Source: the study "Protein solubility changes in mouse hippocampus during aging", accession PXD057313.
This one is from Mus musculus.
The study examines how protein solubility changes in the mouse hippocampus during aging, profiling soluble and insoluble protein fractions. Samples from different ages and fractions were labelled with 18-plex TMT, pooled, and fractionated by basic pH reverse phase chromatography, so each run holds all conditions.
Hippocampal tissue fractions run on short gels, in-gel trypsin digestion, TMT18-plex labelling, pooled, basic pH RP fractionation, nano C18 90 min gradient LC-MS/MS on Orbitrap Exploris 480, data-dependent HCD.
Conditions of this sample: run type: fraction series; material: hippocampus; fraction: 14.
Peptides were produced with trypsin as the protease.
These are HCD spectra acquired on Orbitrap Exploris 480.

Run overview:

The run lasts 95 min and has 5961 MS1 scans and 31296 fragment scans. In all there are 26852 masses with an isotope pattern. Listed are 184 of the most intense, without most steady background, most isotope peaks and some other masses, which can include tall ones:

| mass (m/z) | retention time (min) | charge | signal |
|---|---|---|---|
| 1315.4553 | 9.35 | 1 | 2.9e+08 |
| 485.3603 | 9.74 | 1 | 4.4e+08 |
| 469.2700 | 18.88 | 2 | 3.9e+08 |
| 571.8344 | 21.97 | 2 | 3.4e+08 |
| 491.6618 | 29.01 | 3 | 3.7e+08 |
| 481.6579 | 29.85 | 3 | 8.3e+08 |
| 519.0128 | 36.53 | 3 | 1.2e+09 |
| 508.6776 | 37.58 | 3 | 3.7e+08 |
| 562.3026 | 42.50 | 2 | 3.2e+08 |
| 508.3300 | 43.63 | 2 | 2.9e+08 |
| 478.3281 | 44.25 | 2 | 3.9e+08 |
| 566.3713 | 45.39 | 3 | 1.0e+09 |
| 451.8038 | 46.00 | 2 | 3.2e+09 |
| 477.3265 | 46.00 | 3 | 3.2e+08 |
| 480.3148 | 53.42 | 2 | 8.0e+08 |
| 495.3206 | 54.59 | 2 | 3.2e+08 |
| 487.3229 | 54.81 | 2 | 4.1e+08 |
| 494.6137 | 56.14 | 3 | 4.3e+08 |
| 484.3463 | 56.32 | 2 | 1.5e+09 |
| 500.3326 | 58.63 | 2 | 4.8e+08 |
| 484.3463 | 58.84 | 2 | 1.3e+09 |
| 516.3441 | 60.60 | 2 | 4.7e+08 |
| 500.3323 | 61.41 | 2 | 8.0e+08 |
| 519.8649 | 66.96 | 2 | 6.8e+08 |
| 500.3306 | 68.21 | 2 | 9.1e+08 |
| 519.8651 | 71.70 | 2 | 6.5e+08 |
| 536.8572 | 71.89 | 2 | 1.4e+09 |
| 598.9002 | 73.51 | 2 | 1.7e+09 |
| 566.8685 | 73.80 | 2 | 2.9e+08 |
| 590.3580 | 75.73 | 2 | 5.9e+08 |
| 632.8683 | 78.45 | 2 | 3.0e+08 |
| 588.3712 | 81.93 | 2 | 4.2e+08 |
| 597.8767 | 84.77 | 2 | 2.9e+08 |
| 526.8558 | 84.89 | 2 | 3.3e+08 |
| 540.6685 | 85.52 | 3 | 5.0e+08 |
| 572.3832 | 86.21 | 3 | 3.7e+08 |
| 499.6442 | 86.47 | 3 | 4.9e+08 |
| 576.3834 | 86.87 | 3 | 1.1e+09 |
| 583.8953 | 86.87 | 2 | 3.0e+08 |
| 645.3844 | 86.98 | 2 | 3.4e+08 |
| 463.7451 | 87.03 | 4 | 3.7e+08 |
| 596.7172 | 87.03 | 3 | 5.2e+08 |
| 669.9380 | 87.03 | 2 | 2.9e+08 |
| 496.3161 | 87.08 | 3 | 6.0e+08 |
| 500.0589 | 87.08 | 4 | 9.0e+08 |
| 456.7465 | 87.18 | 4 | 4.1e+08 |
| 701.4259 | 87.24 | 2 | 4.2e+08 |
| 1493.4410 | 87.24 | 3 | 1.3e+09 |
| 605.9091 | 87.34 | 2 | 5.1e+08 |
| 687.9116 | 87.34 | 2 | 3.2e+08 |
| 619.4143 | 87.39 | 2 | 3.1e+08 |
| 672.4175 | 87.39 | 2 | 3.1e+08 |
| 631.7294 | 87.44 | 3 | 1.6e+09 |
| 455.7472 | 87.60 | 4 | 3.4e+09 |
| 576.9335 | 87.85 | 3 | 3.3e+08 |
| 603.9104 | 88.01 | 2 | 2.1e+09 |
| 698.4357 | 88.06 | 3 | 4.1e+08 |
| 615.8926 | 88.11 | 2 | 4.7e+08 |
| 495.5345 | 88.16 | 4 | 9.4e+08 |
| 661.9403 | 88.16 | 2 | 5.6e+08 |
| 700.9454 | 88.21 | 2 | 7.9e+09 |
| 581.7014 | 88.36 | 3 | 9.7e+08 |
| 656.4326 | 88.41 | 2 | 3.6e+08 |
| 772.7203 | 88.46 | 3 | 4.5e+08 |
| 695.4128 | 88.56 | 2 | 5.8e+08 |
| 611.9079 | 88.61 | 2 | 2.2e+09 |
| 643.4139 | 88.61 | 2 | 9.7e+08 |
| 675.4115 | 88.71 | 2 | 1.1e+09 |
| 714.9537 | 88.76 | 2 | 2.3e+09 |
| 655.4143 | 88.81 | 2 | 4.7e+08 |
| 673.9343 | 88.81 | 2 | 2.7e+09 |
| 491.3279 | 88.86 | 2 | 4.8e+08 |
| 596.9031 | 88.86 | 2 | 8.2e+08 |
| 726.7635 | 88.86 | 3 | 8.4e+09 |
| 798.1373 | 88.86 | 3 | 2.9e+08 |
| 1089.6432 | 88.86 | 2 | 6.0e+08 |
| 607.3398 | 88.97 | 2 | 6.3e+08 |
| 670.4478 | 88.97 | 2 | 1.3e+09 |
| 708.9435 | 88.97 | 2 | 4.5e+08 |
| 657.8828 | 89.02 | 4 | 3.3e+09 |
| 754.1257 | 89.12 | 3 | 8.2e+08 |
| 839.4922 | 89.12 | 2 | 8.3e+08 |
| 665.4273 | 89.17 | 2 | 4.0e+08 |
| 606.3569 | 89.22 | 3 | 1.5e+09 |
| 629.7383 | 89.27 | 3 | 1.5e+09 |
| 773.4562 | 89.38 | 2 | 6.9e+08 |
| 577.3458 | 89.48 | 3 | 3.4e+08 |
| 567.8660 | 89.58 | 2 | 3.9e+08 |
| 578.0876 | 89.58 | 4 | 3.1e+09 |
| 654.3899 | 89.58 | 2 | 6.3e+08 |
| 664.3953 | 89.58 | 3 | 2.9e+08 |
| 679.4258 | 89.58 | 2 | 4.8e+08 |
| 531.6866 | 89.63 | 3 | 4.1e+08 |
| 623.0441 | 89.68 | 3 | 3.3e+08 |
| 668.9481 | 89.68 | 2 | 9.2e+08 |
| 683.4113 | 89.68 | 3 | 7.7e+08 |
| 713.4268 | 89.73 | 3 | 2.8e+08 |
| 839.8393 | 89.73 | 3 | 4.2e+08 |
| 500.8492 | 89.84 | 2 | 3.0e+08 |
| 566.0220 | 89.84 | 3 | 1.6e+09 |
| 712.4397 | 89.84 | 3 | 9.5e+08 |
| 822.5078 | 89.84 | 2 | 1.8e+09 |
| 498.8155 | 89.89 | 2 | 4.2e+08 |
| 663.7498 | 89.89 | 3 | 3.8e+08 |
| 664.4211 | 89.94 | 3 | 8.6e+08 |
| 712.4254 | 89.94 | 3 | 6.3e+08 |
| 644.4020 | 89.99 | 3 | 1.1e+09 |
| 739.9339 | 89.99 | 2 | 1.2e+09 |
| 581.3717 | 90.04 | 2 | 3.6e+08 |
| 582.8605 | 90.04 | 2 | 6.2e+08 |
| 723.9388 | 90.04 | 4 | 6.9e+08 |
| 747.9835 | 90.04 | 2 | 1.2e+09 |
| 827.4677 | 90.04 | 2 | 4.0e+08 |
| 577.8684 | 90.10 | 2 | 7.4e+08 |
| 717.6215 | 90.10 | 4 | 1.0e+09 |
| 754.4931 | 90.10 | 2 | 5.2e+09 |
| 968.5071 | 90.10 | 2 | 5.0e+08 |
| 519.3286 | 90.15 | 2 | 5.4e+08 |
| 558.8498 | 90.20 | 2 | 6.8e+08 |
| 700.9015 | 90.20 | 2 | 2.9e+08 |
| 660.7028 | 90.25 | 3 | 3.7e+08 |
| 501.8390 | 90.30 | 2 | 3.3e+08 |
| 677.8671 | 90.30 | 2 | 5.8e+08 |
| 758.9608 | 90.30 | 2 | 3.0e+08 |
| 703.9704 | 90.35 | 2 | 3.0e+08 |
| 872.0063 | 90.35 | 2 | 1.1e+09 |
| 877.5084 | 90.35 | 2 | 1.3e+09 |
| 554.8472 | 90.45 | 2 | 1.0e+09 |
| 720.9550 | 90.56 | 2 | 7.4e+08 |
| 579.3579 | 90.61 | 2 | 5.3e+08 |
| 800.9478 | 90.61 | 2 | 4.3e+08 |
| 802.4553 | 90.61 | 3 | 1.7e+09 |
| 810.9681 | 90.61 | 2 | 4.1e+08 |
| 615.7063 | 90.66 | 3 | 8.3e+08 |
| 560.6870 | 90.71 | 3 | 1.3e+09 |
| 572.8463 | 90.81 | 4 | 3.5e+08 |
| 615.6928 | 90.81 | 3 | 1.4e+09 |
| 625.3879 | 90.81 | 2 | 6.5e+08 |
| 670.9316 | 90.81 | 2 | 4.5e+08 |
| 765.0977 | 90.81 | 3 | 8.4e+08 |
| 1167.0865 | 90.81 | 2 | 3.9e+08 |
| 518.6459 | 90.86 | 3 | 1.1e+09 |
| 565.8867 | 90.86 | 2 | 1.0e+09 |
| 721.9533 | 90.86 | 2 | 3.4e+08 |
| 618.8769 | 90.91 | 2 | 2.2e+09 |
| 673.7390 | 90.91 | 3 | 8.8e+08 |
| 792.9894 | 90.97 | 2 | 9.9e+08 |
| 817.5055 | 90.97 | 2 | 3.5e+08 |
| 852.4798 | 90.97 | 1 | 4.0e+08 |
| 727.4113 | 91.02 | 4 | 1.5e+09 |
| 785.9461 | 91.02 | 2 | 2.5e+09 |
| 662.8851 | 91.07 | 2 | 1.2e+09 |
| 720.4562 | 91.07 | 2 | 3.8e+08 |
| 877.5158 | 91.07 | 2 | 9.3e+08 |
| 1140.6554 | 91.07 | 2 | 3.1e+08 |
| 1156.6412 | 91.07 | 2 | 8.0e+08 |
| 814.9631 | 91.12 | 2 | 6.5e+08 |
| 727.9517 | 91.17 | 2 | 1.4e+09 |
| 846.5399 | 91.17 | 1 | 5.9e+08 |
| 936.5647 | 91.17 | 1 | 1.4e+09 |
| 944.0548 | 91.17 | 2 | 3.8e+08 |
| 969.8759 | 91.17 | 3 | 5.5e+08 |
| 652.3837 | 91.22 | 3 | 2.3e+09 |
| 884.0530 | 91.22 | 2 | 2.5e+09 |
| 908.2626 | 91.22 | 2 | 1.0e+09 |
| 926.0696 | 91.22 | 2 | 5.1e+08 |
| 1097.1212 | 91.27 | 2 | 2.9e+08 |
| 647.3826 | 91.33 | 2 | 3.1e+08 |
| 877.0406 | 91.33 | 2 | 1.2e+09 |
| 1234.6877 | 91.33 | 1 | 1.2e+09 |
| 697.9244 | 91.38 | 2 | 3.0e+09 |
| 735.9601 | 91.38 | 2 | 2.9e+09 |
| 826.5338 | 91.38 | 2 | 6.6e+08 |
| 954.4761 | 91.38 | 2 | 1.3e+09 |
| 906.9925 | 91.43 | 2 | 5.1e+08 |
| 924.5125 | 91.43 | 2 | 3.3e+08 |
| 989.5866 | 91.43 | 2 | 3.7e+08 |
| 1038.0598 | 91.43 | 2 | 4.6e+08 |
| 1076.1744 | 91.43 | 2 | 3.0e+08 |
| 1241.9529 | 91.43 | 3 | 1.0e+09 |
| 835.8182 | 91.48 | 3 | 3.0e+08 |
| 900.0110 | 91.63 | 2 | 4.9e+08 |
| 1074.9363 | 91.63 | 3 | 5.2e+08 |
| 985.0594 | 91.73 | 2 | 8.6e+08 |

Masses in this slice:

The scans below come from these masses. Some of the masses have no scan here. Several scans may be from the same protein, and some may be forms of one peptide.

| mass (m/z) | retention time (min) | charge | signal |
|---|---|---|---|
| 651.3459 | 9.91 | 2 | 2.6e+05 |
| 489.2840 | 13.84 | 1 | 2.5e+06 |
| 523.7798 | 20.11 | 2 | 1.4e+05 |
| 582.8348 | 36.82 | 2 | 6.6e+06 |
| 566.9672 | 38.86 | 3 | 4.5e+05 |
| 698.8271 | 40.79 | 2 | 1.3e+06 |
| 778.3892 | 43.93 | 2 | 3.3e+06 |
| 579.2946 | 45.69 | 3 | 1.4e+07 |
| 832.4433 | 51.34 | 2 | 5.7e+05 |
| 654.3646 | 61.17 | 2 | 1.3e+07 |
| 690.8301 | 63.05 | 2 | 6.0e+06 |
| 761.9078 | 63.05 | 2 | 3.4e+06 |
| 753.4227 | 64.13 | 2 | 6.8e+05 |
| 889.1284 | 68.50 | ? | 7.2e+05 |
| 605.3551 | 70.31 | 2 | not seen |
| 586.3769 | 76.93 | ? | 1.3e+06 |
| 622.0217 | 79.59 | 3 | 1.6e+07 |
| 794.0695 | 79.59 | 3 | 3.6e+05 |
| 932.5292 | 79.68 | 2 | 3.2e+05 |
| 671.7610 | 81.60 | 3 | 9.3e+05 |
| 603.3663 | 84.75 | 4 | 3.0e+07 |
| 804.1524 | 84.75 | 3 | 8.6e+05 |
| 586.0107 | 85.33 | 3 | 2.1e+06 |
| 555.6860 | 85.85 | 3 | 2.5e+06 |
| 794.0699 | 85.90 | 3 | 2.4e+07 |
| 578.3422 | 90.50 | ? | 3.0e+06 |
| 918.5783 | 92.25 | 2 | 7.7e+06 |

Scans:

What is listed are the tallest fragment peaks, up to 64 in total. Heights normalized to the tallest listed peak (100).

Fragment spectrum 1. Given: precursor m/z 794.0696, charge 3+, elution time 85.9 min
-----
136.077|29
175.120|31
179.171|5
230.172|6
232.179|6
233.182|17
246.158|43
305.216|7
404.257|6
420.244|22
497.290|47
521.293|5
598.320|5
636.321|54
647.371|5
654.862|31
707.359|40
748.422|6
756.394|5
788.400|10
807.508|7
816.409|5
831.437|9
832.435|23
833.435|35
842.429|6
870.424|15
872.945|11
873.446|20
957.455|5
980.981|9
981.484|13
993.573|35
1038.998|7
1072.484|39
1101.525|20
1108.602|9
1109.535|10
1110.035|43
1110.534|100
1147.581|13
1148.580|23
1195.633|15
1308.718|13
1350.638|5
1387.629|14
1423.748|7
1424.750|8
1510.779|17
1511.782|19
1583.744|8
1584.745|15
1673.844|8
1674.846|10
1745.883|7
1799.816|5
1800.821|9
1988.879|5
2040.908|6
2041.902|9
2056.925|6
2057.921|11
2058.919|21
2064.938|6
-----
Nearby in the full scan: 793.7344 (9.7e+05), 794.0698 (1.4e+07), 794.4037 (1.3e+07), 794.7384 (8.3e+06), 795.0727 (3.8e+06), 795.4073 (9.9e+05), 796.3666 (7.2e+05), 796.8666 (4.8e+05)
Peak assignments: {"immonium Y": 136.077, "y(1)": 175.120, "y(2)": 246.158, "intact tag": 305.216, "y(4) 2+": 404.257, "b(1)": 420.244, "y(6) 2+": 497.290, "b(2)": 521.293, "y(8) 2+": 598.320, "b(3)": 636.321, "y(9) 2+": 654.862, "b(4)": 707.359, "GEK[+304.2071]E internal": 748.422, "parent-NH3 3+": 788.400, "y(4)": 807.508, "a(5)": 842.429, "b(5)": 870.424, "y(13) 2+": 872.945, "y(13) 2+ M+1": 873.446, "b(6)": 957.455, "y(15) 2+": 980.981, "y(15) 2+ M+1": 981.484, "y(6)": 993.573, "b(7)": 1072.484, "y(7)": 1108.602, "y(8)": 1195.633, "y(9)": 1308.718, "b(10)": 1387.629, "y(10)": 1423.748, "y(10) M+1": 1424.750, "y(11)": 1510.779, "y(11) M+1": 1511.782, "y(12)": 1673.844, "y(12) M+1": 1674.846}
Possible identities: {"[+304.2071]-DTDAYSDLSDGEK[+304.2071]EAR": "99%"}

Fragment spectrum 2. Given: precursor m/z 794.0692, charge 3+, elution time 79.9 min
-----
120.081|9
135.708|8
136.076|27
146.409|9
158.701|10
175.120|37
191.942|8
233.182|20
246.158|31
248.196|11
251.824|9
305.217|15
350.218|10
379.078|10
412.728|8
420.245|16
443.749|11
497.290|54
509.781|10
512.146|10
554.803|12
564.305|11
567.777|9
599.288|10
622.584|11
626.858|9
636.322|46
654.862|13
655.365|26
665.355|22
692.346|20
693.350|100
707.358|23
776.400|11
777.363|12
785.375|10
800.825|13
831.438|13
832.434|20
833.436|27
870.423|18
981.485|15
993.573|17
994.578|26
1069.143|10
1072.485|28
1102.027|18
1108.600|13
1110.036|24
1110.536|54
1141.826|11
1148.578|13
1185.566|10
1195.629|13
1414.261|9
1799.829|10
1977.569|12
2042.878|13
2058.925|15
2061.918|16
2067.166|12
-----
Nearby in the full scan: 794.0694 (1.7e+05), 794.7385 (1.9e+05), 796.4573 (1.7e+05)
The same precursor as scan 1, but 6 min earlier. The peaks in common include scan 1's b(7), y(1), y(2), y(6), y(6) 2+, y(7), y(8) and y(9) 2+.
Peak assignments: {"immonium Y": 136.076, "y(1)": 175.120, "y(2)": 246.158, "intact tag": 305.217, "b(1)": 420.245, "y(6) 2+": 497.290, "y(7) 2+": 554.803, "b(3)": 636.322, "y(9) 2+": 654.862, "b(4)": 707.358, "b(5)": 870.423, "y(6)": 993.573, "b(7)": 1072.485, "y(7)": 1108.600, "b(8)": 1185.566, "y(8)": 1195.629}
Possible identities: {"[+304.2071]-DTDAYSDLSDGEK[+304.2071]EAR": "99%"}

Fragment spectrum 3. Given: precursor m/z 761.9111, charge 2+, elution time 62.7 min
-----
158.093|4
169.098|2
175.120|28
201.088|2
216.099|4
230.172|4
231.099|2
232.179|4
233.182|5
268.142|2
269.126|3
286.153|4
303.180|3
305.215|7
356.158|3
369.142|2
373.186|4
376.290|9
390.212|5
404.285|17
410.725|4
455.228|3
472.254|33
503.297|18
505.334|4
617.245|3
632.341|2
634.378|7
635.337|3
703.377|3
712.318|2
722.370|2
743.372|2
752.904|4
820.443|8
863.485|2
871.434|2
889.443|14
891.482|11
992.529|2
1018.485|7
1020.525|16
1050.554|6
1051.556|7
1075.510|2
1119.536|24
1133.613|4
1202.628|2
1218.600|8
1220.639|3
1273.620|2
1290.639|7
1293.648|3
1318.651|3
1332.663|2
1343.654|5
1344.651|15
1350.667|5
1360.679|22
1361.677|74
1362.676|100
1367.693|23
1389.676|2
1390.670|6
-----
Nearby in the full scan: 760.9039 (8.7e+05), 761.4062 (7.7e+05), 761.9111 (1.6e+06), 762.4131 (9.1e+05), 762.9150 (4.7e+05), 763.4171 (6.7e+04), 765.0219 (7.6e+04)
Peak assignments: {"y(1)-NH3": 158.093, "y(1)": 175.120, "y(2)-NH3": 286.153, "y(2)": 303.180, "intact tag": 305.215, "y(3)-NH3": 373.186, "a(1)": 376.290, "y(3)": 390.212, "b(1)": 404.285, "y(4)": 503.297, "b(2)": 505.334, "y(5)": 632.341, "b(3)": 634.378, "y(6)": 703.377, "y(7)-NH3": 743.372, "parent-H2O 2+": 752.904, "b(5)": 820.443, "a(6)": 863.485, "y(8)-H2O": 871.434, "y(8)": 889.443, "b(6)": 891.482, "a(7)": 992.529, "y(9)": 1018.485, "b(7)": 1020.525, "y(10)": 1119.536, "b(8)": 1133.613, "b(9)-H2O": 1202.628, "b(9)": 1220.639}
Possible identities: {"[+304.2071]-VTEEGAELSQR": "99%"}

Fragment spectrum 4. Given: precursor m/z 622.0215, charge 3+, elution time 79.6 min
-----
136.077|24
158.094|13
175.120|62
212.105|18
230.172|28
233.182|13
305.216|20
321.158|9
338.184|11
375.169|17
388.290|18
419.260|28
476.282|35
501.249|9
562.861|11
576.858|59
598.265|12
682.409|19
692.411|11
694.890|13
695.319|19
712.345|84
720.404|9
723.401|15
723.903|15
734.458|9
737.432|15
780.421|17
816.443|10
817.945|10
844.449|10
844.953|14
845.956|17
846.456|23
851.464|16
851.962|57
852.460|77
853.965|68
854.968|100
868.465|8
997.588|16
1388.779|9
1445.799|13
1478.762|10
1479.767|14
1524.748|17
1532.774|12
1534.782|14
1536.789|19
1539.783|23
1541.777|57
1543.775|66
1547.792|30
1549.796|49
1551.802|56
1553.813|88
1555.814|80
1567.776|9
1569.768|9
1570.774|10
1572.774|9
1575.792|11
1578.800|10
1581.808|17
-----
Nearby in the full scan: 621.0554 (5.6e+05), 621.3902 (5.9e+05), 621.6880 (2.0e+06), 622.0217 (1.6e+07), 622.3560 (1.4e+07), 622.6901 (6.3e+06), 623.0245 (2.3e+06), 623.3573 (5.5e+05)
Peak assignments: {"immonium Y": 136.077, "y(1)-NH3": 158.094, "y(1)": 175.120, "intact tag": 305.216, "y(2)-NH3": 321.158, "y(2)": 338.184, "PNY internal": 375.169, "b(1)": 419.260, "b(2)": 476.282, "y(3)": 501.249, "b(5) 2+": 576.858, "y(4)-NH3": 598.265, "b(7) 2+": 682.409, "a(4)": 692.411, "y(8) 2+": 694.890, "y(5)-NH3": 695.319, "y(5)": 712.345, "b(4)": 720.404, "y(9) 2+": 723.401, "y(9) 2+ M+1": 723.903, "GPFK[+304.2071] internal": 734.458, "y(8)": 1388.779, "y(9)": 1445.799}
Possible identities: {"[+304.2071]-NGPFK[+304.2071]PNYYR": "99%"}

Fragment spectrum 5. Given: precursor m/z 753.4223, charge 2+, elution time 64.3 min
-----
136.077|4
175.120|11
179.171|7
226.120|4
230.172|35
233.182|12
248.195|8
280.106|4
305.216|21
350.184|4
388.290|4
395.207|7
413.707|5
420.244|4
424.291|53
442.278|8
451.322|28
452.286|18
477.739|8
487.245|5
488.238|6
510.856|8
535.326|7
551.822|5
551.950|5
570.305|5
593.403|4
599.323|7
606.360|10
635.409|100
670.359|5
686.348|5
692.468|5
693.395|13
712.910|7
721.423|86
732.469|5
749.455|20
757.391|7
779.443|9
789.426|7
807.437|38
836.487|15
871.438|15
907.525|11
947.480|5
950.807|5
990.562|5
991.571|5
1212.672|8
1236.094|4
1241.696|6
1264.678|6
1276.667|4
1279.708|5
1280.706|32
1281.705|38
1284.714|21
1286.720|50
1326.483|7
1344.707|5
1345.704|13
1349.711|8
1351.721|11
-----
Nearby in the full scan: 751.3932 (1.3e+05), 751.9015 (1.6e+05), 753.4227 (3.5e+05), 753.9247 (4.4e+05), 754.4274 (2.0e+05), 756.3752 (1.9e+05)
Peak assignments: {"intact tag": 305.216, "a(1)": 424.291, "y(1)": 451.322, "b(1)": 452.286, "b(2)-CH4SO": 535.326, "b(2)": 599.323, "b(3)-CH4SO": 606.360, "y(3)": 635.409, "b(3)": 670.359, "b(4)-CH4SO": 693.395, "parent-CH4SO 2+": 721.423, "y(4)": 749.455, "b(4)": 757.391, "b(5)-CH4SO": 807.437, "y(5)": 836.487, "b(5)": 871.438, "y(6)": 907.525, "y(7)-CH4SO": 990.562, "y(7)-CH4SO M+1": 991.571}
Possible identities: {"[+304.2071]-FM[+15.9949]ASNPSK[+304.2071]": "98%"}

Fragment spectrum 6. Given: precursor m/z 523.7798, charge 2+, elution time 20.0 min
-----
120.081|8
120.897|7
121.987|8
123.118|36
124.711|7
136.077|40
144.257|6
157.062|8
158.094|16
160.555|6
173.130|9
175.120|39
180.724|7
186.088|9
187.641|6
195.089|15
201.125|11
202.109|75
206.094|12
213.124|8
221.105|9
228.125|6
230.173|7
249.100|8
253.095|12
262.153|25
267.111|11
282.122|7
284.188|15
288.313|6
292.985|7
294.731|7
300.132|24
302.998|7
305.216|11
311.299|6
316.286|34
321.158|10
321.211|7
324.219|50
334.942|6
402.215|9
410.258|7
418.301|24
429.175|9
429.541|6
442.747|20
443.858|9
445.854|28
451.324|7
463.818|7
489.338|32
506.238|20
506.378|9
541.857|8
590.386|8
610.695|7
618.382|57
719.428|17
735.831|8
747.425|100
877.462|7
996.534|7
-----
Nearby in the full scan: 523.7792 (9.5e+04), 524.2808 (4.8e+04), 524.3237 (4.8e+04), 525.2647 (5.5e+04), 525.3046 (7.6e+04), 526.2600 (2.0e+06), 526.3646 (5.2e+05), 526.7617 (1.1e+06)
Peak assignments: {"y(3)-H2O": 282.122, "y(3)": 300.132, "intact tag": 305.216, "b(1)": 418.301, "y(4)": 429.175, "b(5) 2+": 442.747, "b(2)": 489.338, "a(3)": 590.386, "b(3)": 618.382, "a(4)": 719.428, "b(4)": 747.425}
Possible identities: {"[+304.2071]-LAEEHGS": "55%"}

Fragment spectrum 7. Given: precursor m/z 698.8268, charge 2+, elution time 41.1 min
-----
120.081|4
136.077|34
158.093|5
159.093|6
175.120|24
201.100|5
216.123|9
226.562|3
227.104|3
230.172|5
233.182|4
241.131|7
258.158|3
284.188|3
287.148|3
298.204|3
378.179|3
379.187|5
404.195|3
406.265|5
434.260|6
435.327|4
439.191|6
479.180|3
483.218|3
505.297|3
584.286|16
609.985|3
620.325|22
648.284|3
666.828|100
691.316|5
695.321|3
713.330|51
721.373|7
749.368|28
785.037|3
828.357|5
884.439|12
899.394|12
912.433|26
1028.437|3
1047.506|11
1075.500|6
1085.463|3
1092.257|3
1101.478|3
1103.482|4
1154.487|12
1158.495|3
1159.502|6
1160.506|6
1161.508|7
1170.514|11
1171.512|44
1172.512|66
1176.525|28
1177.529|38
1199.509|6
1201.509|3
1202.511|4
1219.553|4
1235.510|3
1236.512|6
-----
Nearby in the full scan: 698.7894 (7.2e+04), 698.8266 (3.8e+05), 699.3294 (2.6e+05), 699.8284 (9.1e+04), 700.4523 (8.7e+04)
Peak assignments: {"immonium Y": 136.077, "y(1)-NH3": 158.093, "y(1)": 175.120, "y(2)-CH4SO": 258.158, "a(1)": 406.265, "b(1)": 434.260, "ADEY internal": 479.180, "b(2)": 505.297, "y(4)-CH4SO": 584.286, "b(3)": 620.325, "y(4)": 648.284, "parent-CH4SO 2+": 666.828, "y(5)-CH4SO": 713.330, "a(4)": 721.373, "b(4)": 749.368, "y(6)-CH4SO": 828.357, "a(5)": 884.439, "y(7)-CH4SO": 899.394, "b(5)": 912.433, "a(6)": 1047.506, "b(6)": 1075.500}
Possible identities: {"[+304.2071]-EADEYYM[+15.9949]R": "99%"}

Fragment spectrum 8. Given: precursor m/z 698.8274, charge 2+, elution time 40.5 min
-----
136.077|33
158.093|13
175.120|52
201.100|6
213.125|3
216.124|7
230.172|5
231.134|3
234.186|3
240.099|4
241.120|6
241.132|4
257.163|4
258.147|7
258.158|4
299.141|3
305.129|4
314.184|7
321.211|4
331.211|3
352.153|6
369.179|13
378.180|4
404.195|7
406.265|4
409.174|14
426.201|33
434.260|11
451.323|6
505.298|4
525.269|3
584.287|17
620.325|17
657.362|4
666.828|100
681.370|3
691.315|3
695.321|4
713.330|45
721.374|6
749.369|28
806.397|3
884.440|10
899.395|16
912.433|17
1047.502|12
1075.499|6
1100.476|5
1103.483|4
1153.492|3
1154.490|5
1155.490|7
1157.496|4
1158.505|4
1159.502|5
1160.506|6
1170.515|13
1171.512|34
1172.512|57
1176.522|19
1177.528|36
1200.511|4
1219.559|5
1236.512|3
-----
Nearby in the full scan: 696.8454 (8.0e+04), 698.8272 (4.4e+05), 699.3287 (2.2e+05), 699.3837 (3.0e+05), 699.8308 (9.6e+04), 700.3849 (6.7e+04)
Same precursor as scan 7. The peaks in common include that scan's b(1), b(2), b(3), b(4), b(5), b(6) and y(1).
Peak assignments: {"immonium Y": 136.077, "y(1)-NH3": 158.093, "y(1)": 175.120, "y(2)-CH4SO": 258.158, "y(2)-NH3": 305.129, "a(1)": 406.265, "b(1)": 434.260, "b(2)": 505.298, "y(4)-CH4SO": 584.287, "b(3)": 620.325, "parent-CH4SO 2+": 666.828, "y(5)-CH4SO": 713.330, "a(4)": 721.374, "b(4)": 749.369, "a(5)": 884.440, "y(7)-CH4SO": 899.395, "b(5)": 912.433, "a(6)": 1047.502, "b(6)": 1075.499}
Possible identities: {"[+304.2071]-EADEYYM[+15.9949]R": "99%"}

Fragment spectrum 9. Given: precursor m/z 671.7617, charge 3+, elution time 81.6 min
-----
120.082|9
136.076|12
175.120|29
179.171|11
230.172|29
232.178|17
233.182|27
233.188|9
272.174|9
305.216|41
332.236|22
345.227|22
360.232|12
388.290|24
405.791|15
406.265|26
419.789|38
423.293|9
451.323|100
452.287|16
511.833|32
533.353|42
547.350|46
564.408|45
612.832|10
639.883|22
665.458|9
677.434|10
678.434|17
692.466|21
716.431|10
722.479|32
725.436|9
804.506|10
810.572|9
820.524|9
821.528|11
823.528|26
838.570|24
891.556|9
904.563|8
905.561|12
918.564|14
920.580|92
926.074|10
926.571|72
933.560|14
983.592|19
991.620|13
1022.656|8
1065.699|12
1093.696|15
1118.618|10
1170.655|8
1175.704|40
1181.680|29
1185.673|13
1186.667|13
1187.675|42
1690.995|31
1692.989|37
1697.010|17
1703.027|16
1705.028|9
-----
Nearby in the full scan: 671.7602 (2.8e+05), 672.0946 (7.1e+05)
Peak assignments: {"intact tag": 305.216, "b(1)": 406.265, "b(2) 2+": 419.789, "y(1)": 451.323, "b(4) 2+": 511.833, "b(5) 2+": 547.350, "y(2)": 564.408, "y(3)": 665.458, "b(9)-H2O 2+": 716.431, "y(4)": 722.479, "b(9) 2+": 725.436, "y(10) 2+": 804.506, "a(2)": 810.572, "y(5)": 823.528, "b(2)": 838.570, "y(6)": 920.580, "y(7)": 991.620, "b(4)": 1022.656, "a(5)": 1065.699, "b(5)": 1093.696, "y(9)": 1175.704}
Possible identities: {"[+304.2071]-TK[+304.2071]PSAPTGTLK[+304.2071]": "99%"}

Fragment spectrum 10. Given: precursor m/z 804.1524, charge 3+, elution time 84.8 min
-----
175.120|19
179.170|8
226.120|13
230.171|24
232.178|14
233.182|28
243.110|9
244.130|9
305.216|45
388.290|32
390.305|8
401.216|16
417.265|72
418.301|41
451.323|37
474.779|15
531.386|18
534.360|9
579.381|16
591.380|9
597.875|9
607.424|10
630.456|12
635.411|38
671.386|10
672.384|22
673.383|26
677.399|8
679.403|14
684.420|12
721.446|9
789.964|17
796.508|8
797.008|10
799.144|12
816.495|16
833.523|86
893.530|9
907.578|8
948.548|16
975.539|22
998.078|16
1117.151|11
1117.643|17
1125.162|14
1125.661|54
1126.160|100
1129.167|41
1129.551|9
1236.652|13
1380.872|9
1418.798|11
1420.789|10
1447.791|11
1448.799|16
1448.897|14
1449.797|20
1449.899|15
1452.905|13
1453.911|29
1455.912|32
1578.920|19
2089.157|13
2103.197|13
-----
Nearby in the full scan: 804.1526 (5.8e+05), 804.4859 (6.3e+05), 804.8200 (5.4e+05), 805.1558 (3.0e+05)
Peak assignments: {"intact tag": 305.216, "a(1)": 390.305, "y(4) 2+": 417.265, "b(1)": 418.301, "y(1)": 451.323, "y(5) 2+": 474.779, "b(2)": 531.386, "y(2)": 607.424, "b(3)": 630.456, "y(4)-NH3": 816.495, "y(4)": 833.523, "y(5)": 948.548}
Possible identities: {"[+304.2071]-ILVGNK[+304.2071]NDDPERK[+304.2071]": "99%"}

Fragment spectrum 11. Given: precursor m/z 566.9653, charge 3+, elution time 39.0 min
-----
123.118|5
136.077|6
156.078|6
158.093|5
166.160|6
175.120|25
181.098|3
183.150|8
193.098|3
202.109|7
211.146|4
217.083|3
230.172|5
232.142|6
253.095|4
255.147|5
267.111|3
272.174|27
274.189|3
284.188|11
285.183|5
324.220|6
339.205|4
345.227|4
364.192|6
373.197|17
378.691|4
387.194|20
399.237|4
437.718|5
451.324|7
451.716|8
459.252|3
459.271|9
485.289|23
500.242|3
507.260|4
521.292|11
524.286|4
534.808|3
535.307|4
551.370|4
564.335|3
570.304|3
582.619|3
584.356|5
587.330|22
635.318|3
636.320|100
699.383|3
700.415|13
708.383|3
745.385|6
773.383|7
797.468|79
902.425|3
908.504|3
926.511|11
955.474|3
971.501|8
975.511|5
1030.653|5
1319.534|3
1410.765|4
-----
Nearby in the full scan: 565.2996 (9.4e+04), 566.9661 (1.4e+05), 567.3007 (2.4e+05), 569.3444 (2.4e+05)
Peak assignments: {"y(1)-NH3": 158.093, "y(1)": 175.120, "PL-CO internal": 183.150, "PL internal": 211.146, "DH internal": 253.095, "HE internal": 267.111, "y(2)": 274.189, "PLQ internal": 339.205, "y(3)": 345.227, "b(4) 2+": 387.194, "y(7) 2+": 399.237, "b(5) 2+": 451.716, "y(4)": 459.271, "b(6) 2+": 500.242, "b(2)": 521.292, "PLQNA internal": 524.286, "y(5)-NH3": 570.304, "y(5)": 587.330, "b(3)": 636.320, "y(6)": 700.415, "a(4)": 745.385, "b(4)": 773.383, "y(7)": 797.468, "b(5)": 902.425, "y(8)-H2O": 908.504, "y(8)": 926.511}
Possible identities: {"[+304.2071]-TDDHEPLQNAVR": "99%"}

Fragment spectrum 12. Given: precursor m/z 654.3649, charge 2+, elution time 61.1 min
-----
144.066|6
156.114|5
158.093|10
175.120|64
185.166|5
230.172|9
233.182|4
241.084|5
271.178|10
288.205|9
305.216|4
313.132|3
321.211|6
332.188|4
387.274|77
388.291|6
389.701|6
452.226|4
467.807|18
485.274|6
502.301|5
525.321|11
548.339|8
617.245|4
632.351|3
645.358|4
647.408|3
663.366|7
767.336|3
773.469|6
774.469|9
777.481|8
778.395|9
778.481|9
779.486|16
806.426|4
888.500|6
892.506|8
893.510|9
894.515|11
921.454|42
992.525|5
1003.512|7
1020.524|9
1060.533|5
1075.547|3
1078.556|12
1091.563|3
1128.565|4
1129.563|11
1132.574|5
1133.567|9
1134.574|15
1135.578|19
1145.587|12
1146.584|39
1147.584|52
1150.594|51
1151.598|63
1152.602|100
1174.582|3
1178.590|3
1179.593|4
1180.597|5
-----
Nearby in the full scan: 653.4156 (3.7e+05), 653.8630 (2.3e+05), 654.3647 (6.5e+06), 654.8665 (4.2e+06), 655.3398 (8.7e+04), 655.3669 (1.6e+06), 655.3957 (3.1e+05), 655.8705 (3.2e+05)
Peak assignments: {"b(1)": 144.066, "y(1)-NH3": 158.093, "y(1)": 175.120, "b(2)-H2O": 241.084, "y(2)-NH3": 271.178, "y(2)": 288.205, "intact tag": 305.216, "y(3)": 387.274, "b(5)-H2O 2+": 452.226, "y(5) 2+": 467.807, "y(4)-NH3": 485.274, "y(4)": 502.301, "y(6) 2+": 525.321, "parent-H2O 2+": 645.358, "K[+304.2071]DV internal": 647.408, "DDK[+304.2071] internal": 663.366, "DDK[+304.2071]D internal": 778.395, "b(4)": 806.426, "b(5)": 921.454, "a(6)": 992.525, "b(6)": 1020.524}
Possible identities: {"[+42.0106]-TDDK[+304.2071]DVLR": "99%"}

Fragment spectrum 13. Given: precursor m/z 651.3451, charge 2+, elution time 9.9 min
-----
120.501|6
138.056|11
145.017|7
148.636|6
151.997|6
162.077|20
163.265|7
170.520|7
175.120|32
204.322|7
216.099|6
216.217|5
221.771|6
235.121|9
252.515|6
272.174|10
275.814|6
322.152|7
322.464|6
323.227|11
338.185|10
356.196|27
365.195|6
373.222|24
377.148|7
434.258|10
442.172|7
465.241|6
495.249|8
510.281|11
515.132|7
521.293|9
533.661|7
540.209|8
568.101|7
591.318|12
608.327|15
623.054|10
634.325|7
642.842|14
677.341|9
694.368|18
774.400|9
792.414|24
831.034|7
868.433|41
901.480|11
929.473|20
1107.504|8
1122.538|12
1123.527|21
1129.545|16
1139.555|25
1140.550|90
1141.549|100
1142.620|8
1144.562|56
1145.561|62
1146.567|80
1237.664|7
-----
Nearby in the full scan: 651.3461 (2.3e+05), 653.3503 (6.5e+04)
Peak assignments: {"y(1)": 175.120, "PSH internal": 322.152, "y(3)-NH3": 356.196, "y(3)": 373.222, "b(1)": 434.258, "b(6) 2+": 465.241, "y(4)": 510.281, "b(2)": 521.293, "b(3)": 608.327, "y(6)-NH3": 677.341, "y(6)": 694.368, "b(5)-H2O": 774.400, "b(5)": 792.414, "y(8)": 868.433, "a(6)": 901.480, "b(6)": 929.473}
Possible identities: {"[+304.2071]-ESSPSHPTR": "99%"}

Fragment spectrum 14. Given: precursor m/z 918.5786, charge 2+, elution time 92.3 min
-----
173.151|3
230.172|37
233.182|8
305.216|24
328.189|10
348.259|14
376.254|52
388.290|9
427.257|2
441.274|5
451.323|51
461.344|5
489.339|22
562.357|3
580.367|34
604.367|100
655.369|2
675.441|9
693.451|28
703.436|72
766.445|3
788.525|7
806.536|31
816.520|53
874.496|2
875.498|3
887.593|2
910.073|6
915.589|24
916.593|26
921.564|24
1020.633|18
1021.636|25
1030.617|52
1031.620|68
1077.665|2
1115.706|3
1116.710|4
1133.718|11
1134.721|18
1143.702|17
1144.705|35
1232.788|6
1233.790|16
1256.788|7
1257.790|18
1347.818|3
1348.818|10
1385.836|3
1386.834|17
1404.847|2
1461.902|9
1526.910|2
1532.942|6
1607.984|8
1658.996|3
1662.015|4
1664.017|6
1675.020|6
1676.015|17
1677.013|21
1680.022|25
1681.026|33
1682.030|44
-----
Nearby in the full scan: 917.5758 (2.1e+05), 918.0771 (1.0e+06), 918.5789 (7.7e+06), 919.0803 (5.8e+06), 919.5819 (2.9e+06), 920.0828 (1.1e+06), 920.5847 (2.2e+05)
Peak assignments: {"intact tag": 305.216, "LDV internal": 328.189, "a(1)": 348.259, "b(1)": 376.254, "DVIV internal": 427.257, "LDVI internal": 441.274, "y(1)": 451.323, "a(2)": 461.344, "b(2)": 489.339, "y(2)-H2O": 562.357, "y(2)": 580.367, "b(3)": 604.367, "y(3)-H2O": 675.441, "y(3)": 693.451, "b(4)": 703.436, "y(4)-H2O": 788.525, "y(4)": 806.536, "b(5)": 816.520, "a(6)": 887.593, "b(6)": 915.589, "b(6) M+1": 916.593, "y(5)": 921.564, "y(6)": 1020.633, "b(7)": 1030.617, "y(7)-H2O": 1115.706, "y(7)-H2O M+1": 1116.710, "y(7)": 1133.718, "b(8)": 1143.702, "y(8)": 1232.788, "b(9)": 1256.788, "y(9)": 1347.818, "b(10)": 1385.836}
Possible identities: {"[+304.2071]-ALDVIVDLLEK[+304.2071]": "99%"}

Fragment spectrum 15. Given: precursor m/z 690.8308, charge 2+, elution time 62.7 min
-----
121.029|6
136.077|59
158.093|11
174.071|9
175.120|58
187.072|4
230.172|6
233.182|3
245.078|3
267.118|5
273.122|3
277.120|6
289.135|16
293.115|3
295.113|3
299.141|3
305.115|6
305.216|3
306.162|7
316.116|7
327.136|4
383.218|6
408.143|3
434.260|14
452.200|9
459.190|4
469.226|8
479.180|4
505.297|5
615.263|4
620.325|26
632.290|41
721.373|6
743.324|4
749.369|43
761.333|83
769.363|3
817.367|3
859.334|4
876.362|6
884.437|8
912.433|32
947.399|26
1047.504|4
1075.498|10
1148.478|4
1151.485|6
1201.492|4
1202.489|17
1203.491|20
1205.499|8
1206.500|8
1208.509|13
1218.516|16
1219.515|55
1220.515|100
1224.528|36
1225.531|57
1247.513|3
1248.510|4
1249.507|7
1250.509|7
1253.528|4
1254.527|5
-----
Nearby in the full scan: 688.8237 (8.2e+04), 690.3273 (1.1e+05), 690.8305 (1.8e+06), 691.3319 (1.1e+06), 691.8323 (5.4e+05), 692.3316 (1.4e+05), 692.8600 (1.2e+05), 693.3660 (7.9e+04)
Compared with scan 7, the neutral mass is about 15.99 Da lighter. Shared peaks include that scan's b(1), b(2), b(3), b(4), b(5), b(6) and y(1). Shifted by that mass: that scan's y(4) to 632.290.
Peak assignments: {"immonium Y": 136.077, "y(1)-NH3": 158.093, "y(1)": 175.120, "AD internal": 187.072, "DE internal": 245.078, "YM-CO internal": 267.118, "y(2)-NH3": 289.135, "EY internal": 293.115, "YM internal": 295.113, "YY-CO internal": 299.141, "intact tag": 305.216, "y(2)": 306.162, "ADE internal": 316.116, "YY internal": 327.136, "DEY internal": 408.143, "b(1)": 434.260, "y(3)-NH3": 452.200, "y(3)": 469.226, "ADEY internal": 479.180, "b(2)": 505.297, "y(4)-NH3": 615.263, "b(3)": 620.325, "y(4)": 632.290, "a(4)": 721.373, "y(5)-H2O": 743.324, "b(4)": 749.369, "y(5)": 761.333, "y(6)-NH3": 859.334, "y(6)": 876.362, "a(5)": 884.437, "b(5)": 912.433, "y(7)": 947.399, "a(6)": 1047.504, "b(6)": 1075.498}
Possible identities: {"[+304.2071]-EADEYYMR": "99%"}

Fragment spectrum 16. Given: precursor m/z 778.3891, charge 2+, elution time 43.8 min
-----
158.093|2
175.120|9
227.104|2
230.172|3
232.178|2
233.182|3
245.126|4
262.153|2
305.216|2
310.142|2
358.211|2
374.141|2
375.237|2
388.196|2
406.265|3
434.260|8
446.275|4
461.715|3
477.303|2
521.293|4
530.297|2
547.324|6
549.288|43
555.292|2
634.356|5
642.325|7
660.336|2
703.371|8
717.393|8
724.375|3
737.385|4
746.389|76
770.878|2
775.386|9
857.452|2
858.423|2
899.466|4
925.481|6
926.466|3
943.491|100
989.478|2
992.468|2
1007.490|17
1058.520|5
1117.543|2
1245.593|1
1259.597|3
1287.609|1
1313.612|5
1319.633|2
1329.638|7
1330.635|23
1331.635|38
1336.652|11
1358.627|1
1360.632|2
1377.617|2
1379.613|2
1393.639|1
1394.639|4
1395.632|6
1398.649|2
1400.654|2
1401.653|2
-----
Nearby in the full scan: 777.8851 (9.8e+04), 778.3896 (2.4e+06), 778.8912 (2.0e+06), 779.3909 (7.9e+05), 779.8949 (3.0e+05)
Peak assignments: {"y(1)-NH3": 158.093, "y(1)": 175.120, "y(2)-NH3": 245.126, "y(2)": 262.153, "intact tag": 305.216, "y(3)-NH3": 358.211, "PEM[+15.9949] internal": 374.141, "y(3)": 375.237, "a(1)": 406.265, "b(1)": 434.260, "y(4)": 446.275, "a(2)": 521.293, "y(5)-NH3": 530.297, "y(5)": 547.324, "b(2)": 549.288, "y(6)": 634.356, "y(7)-CH4SO": 717.393, "parent-CH4SO 2+": 746.389, "b(4)": 775.386, "b(5)-CH4SO": 858.423, "y(9)-CH4SO": 943.491, "y(9)-H2O": 989.478, "y(9)": 1007.490, "y(10)-CH4SO": 1058.520, "b(8)-CH4SO": 1117.543}
Possible identities: {"[+304.2071]-EDPEM[+15.9949]STALSR": "99%"}

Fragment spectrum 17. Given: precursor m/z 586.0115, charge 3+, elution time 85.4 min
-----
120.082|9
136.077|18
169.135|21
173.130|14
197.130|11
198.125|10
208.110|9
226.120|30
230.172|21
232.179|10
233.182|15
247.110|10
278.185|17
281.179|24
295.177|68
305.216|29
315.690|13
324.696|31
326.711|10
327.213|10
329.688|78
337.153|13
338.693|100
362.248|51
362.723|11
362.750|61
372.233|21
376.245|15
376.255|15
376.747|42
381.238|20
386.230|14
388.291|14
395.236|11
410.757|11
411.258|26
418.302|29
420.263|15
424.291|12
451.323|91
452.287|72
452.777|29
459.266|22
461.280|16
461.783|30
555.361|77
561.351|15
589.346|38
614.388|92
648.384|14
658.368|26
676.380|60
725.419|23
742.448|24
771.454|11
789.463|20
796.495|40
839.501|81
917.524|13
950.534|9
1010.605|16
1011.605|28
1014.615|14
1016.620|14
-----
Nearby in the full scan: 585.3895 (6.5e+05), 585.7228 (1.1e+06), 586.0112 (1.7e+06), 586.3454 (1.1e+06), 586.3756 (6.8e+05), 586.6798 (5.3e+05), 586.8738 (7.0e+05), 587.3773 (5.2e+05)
Peak assignments: {"immonium F": 120.082, "immonium Y": 136.077, "QP-CO internal": 198.125, "QP internal": 226.120, "b(2) 2+": 295.177, "intact tag": 305.216, "b(3)-H2O 2+": 329.688, "b(3) 2+": 338.693, "b(4)-H2O 2+": 386.230, "b(4) 2+": 395.236, "a(1)": 424.291, "y(1)": 451.323, "b(1)": 452.287, "b(5) 2+": 459.266, "a(2)": 561.351, "b(2)": 589.346, "y(2)": 614.388, "a(3)": 648.384, "b(3)-H2O": 658.368, "b(3)": 676.380, "y(3)-NH3": 725.419, "y(3)": 742.448, "b(4)-H2O": 771.454, "b(4)": 789.463, "y(4)": 839.501, "b(5)": 917.524, "y(5)-NH3": 950.534}
Possible identities: {"[+304.2071]-FHSIQPQYK[+304.2071]": "99%"}

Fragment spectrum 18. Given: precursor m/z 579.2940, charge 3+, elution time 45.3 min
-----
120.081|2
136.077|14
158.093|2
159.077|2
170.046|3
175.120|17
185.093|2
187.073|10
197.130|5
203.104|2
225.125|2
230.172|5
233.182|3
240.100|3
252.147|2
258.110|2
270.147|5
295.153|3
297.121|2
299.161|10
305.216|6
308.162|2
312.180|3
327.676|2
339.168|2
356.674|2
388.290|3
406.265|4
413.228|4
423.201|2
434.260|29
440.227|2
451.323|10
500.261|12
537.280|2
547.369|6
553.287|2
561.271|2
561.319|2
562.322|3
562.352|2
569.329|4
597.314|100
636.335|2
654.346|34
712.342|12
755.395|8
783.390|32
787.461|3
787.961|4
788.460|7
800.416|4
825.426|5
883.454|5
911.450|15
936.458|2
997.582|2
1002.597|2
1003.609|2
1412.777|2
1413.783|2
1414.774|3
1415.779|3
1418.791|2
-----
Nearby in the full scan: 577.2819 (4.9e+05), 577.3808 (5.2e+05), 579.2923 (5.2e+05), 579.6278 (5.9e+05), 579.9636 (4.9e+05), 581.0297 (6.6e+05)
Peak assignments: {"immonium Y": 136.077, "y(1)-NH3": 158.093, "GE-CO internal": 159.077, "y(1)": 175.120, "PS internal": 185.093, "GE internal": 187.073, "EQ-H2O internal": 240.100, "EQ internal": 258.110, "y(2)-NH3": 295.153, "y(5) 2+": 299.161, "intact tag": 305.216, "y(2)": 312.180, "y(6) 2+": 356.674, "a(1)": 406.265, "y(3)": 413.228, "PSTH internal": 423.201, "b(1)": 434.260, "y(4)": 500.261, "y(10)-H2O 2+": 561.271, "a(2)": 569.329, "b(3)-H2O": 636.335, "b(3)": 654.346, "y(6)": 712.342, "a(4)": 755.395, "b(4)": 783.390, "y(7)": 825.426, "a(5)": 883.454, "b(5)": 911.450, "y(8)-NH3": 936.458}
Possible identities: {"[+304.2071]-EYGEQIDPSTHR": "99%"}

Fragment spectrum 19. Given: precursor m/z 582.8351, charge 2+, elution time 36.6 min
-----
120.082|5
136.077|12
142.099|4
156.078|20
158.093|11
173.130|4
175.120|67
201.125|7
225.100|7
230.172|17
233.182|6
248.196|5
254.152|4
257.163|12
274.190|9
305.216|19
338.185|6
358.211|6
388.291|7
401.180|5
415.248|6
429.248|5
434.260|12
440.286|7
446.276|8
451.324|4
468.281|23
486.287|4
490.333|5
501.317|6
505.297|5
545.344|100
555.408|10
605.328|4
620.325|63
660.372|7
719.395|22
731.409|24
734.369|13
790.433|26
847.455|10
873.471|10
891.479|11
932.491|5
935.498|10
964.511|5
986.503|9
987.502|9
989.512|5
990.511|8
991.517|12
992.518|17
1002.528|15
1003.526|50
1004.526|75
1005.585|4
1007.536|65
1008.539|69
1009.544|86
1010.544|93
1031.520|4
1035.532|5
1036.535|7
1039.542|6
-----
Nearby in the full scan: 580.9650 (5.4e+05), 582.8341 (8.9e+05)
Peak assignments: {"y(1)-NH3": 158.093, "y(1)": 175.120, "y(2)-NH3": 257.163, "y(2)": 274.190, "intact tag": 305.216, "y(3)-NH3": 358.211, "y(4)-NH3": 429.248, "b(1)": 434.260, "y(4)": 446.276, "b(2)": 505.297, "y(5)": 545.344, "b(3)": 620.325, "y(6)": 660.372, "b(4)": 719.395, "y(7)": 731.409, "b(5)": 790.433, "b(6)-H2O": 873.471, "b(6)": 891.479}
Possible identities: {"[+304.2071]-EADVATVR": "99%"}

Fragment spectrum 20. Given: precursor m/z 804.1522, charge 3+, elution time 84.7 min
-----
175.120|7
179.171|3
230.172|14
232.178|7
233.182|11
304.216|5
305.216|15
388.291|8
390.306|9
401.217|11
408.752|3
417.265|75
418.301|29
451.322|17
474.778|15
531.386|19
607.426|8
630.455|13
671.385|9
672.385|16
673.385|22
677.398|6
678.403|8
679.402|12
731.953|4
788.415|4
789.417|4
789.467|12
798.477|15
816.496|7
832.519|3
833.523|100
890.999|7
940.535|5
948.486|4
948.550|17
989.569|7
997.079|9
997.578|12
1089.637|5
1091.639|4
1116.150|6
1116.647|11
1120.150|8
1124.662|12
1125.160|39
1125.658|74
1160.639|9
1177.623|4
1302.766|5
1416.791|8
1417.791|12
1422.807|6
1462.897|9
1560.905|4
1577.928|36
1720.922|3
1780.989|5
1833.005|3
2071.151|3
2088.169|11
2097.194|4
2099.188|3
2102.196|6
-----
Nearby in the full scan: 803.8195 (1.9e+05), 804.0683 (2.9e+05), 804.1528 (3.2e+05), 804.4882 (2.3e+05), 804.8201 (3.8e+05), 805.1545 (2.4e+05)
Same precursor as scan 10 and at about the same time. Shared peaks include scan 10's b(2), b(3), y(1), y(2), y(4), y(4) 2+, y(5) and y(5) 2+.
Peak assignments: {"y(2) 2+": 304.216, "intact tag": 305.216, "a(1)": 390.306, "y(4)-NH3 2+": 408.752, "y(4) 2+": 417.265, "b(1)": 418.301, "y(1)": 451.322, "y(5) 2+": 474.778, "b(2)": 531.386, "y(2)": 607.426, "b(3)": 630.455, "b(8) 2+": 731.953, "b(9) 2+": 789.467, "parent-NH3 3+": 798.477, "y(4)-NH3": 816.496, "y(4)": 833.523, "y(10) 2+": 890.999, "y(11) 2+": 940.535, "y(5)": 948.550, "y(12) 2+": 997.079, "y(12) 2+ M+1": 997.578, "y(7)": 1177.623, "b(8)": 1462.897, "b(9)-NH3": 1560.905, "b(9)": 1577.928, "y(10)": 1780.989}
Possible identities: {"[+304.2071]-ILVGNK[+304.2071]NDDPERK[+304.2071]": "99%"}

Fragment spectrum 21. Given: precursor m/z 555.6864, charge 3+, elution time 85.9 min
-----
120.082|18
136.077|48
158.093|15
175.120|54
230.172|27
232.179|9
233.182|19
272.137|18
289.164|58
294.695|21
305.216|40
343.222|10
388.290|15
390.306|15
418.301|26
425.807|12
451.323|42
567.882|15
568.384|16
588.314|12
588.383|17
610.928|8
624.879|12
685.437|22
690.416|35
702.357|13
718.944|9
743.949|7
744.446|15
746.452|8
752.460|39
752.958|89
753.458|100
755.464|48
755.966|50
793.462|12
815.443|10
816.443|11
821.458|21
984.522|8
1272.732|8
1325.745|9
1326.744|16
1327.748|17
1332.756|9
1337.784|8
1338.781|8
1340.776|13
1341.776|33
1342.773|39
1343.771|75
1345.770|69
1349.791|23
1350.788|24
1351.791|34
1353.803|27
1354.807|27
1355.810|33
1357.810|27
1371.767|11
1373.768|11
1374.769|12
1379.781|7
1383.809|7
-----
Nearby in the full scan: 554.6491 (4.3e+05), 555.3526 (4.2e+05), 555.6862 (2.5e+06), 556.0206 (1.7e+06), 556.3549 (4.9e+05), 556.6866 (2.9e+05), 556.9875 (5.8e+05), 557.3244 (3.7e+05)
Peak assignments: {"y(1)-NH3": 158.093, "y(1)": 175.120, "y(2)-NH3": 272.137, "y(2)": 289.164, "intact tag": 305.216, "a(1)": 390.306, "b(1)": 418.301, "b(2) 2+": 425.807, "b(5) 2+": 567.882, "b(5) 2+ M+1": 568.384, "y(5)": 588.314, "y(6)": 702.357, "y(7)": 815.443}
Possible identities: {"[+304.2071]-IK[+304.2071]INGLENR": "99%"}

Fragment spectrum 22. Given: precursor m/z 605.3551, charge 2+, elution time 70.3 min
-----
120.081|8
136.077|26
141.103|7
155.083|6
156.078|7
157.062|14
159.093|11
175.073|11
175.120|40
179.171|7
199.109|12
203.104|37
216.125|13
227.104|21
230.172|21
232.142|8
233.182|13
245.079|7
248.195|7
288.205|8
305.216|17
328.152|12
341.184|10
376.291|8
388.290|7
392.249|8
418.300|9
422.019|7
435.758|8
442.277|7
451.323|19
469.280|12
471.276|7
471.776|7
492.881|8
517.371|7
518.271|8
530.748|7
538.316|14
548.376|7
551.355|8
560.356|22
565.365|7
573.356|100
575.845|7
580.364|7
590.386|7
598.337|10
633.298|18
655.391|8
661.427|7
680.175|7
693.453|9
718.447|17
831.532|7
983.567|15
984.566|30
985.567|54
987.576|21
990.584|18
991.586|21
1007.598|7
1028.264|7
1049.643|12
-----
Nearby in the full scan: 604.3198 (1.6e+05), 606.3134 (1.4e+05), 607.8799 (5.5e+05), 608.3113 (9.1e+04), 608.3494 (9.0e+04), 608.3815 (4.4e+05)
Peak assignments: {"y(1)": 175.120, "y(2)": 232.142, "intact tag": 305.216, "b(1)": 392.249, "parent-CH4SO 2+": 573.356, "b(3)": 590.386, "y(7)-CH4SO": 655.391, "b(4)": 661.427, "b(5)": 718.447, "b(6)": 831.532}
Possible identities: {"[+304.2071]-SVVAGLM[+15.9949]GR": "90%"}

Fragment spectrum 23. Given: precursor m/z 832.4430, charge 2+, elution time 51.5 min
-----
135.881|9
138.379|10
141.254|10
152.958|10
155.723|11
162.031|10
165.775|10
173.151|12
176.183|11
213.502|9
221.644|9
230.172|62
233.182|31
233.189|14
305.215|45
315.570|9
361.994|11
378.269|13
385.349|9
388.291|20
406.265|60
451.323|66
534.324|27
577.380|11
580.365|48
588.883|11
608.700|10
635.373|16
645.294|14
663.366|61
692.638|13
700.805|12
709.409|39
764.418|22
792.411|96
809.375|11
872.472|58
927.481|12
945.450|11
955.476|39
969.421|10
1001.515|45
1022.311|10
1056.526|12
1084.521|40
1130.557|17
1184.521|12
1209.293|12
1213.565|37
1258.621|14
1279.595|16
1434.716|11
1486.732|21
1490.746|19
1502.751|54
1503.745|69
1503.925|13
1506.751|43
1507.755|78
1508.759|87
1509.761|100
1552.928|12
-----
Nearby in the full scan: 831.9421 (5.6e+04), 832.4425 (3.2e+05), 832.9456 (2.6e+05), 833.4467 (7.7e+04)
Peak assignments: {"intact tag": 305.215, "a(1)": 378.269, "b(1)": 406.265, "y(1)": 451.323, "b(2)": 534.324, "y(2)": 580.365, "a(3)": 635.373, "b(3)": 663.366, "y(3)": 709.409, "a(4)": 764.418, "b(4)": 792.411, "y(4)": 872.472, "a(5)": 927.481, "b(5)": 955.476, "y(5)": 1001.515, "a(6)": 1056.526, "b(6)": 1084.521, "y(6)": 1130.557, "b(7)": 1213.565, "y(7)": 1258.621}
Possible identities: {"[+304.2071]-TQEEYEEK[+304.2071]": "99%"}

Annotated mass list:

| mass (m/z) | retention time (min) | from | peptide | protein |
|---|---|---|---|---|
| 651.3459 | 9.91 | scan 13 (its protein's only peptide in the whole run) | [+304.2071]-ESSPSHPTR | Eif2b5 (rests on one peptide) |
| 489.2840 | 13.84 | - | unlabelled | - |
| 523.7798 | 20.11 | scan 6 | [+304.2071]-LAEEHGS (uncertain) | Atp5f1b, if the peptide is right |
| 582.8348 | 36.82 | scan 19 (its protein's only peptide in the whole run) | [+304.2071]-EADVATVR | Chgb (rests on one peptide) |
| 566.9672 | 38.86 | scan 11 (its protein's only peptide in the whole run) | [+304.2071]-TDDHEPLQNAVR | Cntnap5a (rests on one peptide) |
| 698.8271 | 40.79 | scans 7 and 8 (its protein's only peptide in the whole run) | [+304.2071]-EADEYYM[+15.9949]R | Shisa6 (rests on one peptide) |
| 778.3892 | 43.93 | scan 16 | [+304.2071]-EDPEM[+15.9949]STALSR | Fam131b |
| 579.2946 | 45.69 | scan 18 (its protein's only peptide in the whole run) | [+304.2071]-EYGEQIDPSTHR | Cnpy2 (rests on one peptide) |
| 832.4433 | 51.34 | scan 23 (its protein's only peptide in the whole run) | [+304.2071]-TQEEYEEK[+304.2071] | Vcan (rests on one peptide) |
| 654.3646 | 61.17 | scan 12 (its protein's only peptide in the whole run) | [+42.0106]-TDDK[+304.2071]DVLR | Atg5 (rests on one peptide) |
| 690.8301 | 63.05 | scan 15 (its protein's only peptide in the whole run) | [+304.2071]-EADEYYMR | Shisa6 (rests on one peptide) |
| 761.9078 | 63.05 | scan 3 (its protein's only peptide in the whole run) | [+304.2071]-VTEEGAELSQR | Akap9 (rests on one peptide) |
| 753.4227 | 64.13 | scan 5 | [+304.2071]-FM[+15.9949]ASNPSK[+304.2071] | Scn2a (or a close relative) |
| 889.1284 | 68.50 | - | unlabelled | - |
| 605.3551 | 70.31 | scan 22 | [+304.2071]-SVVAGLM[+15.9949]GR | Dst |
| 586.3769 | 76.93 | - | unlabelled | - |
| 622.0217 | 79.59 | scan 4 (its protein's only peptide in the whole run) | [+304.2071]-NGPFK[+304.2071]PNYYR | Ahcyl2 (or a close relative) (rests on one peptide) |
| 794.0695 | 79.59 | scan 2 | [+304.2071]-DTDAYSDLSDGEK[+304.2071]EAR | Fam131b |
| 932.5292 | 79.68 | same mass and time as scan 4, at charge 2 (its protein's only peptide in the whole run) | [+304.2071]-NGPFK[+304.2071]PNYYR | Ahcyl2 (or a close relative) (rests on one peptide) |
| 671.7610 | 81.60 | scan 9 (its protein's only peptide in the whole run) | [+304.2071]-TK[+304.2071]PSAPTGTLK[+304.2071] | Nav2 (rests on one peptide) |
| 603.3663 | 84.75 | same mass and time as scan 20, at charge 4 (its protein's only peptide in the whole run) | [+304.2071]-ILVGNK[+304.2071]NDDPERK[+304.2071] | Rab35 (rests on one peptide) |
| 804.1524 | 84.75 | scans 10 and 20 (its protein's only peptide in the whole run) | [+304.2071]-ILVGNK[+304.2071]NDDPERK[+304.2071] | Rab35 (rests on one peptide) |
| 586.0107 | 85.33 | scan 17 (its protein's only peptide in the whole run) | [+304.2071]-FHSIQPQYK[+304.2071] | Stau2 (rests on one peptide) |
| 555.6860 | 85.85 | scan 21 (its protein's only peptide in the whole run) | [+304.2071]-IK[+304.2071]INGLENR | Flnb (rests on one peptide) |
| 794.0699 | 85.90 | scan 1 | [+304.2071]-DTDAYSDLSDGEK[+304.2071]EAR | Fam131b |
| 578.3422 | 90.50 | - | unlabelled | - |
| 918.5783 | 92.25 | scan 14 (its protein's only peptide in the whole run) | [+304.2071]-ALDVIVDLLEK[+304.2071] | Scrn3 (rests on one peptide) |

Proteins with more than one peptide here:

- Scans 1, 2 and 16: 2 peptides of Protein FAM131B (Fam131b, Q3TY60). These scans cover residues 109-124 and 300-310 of its 332 residues.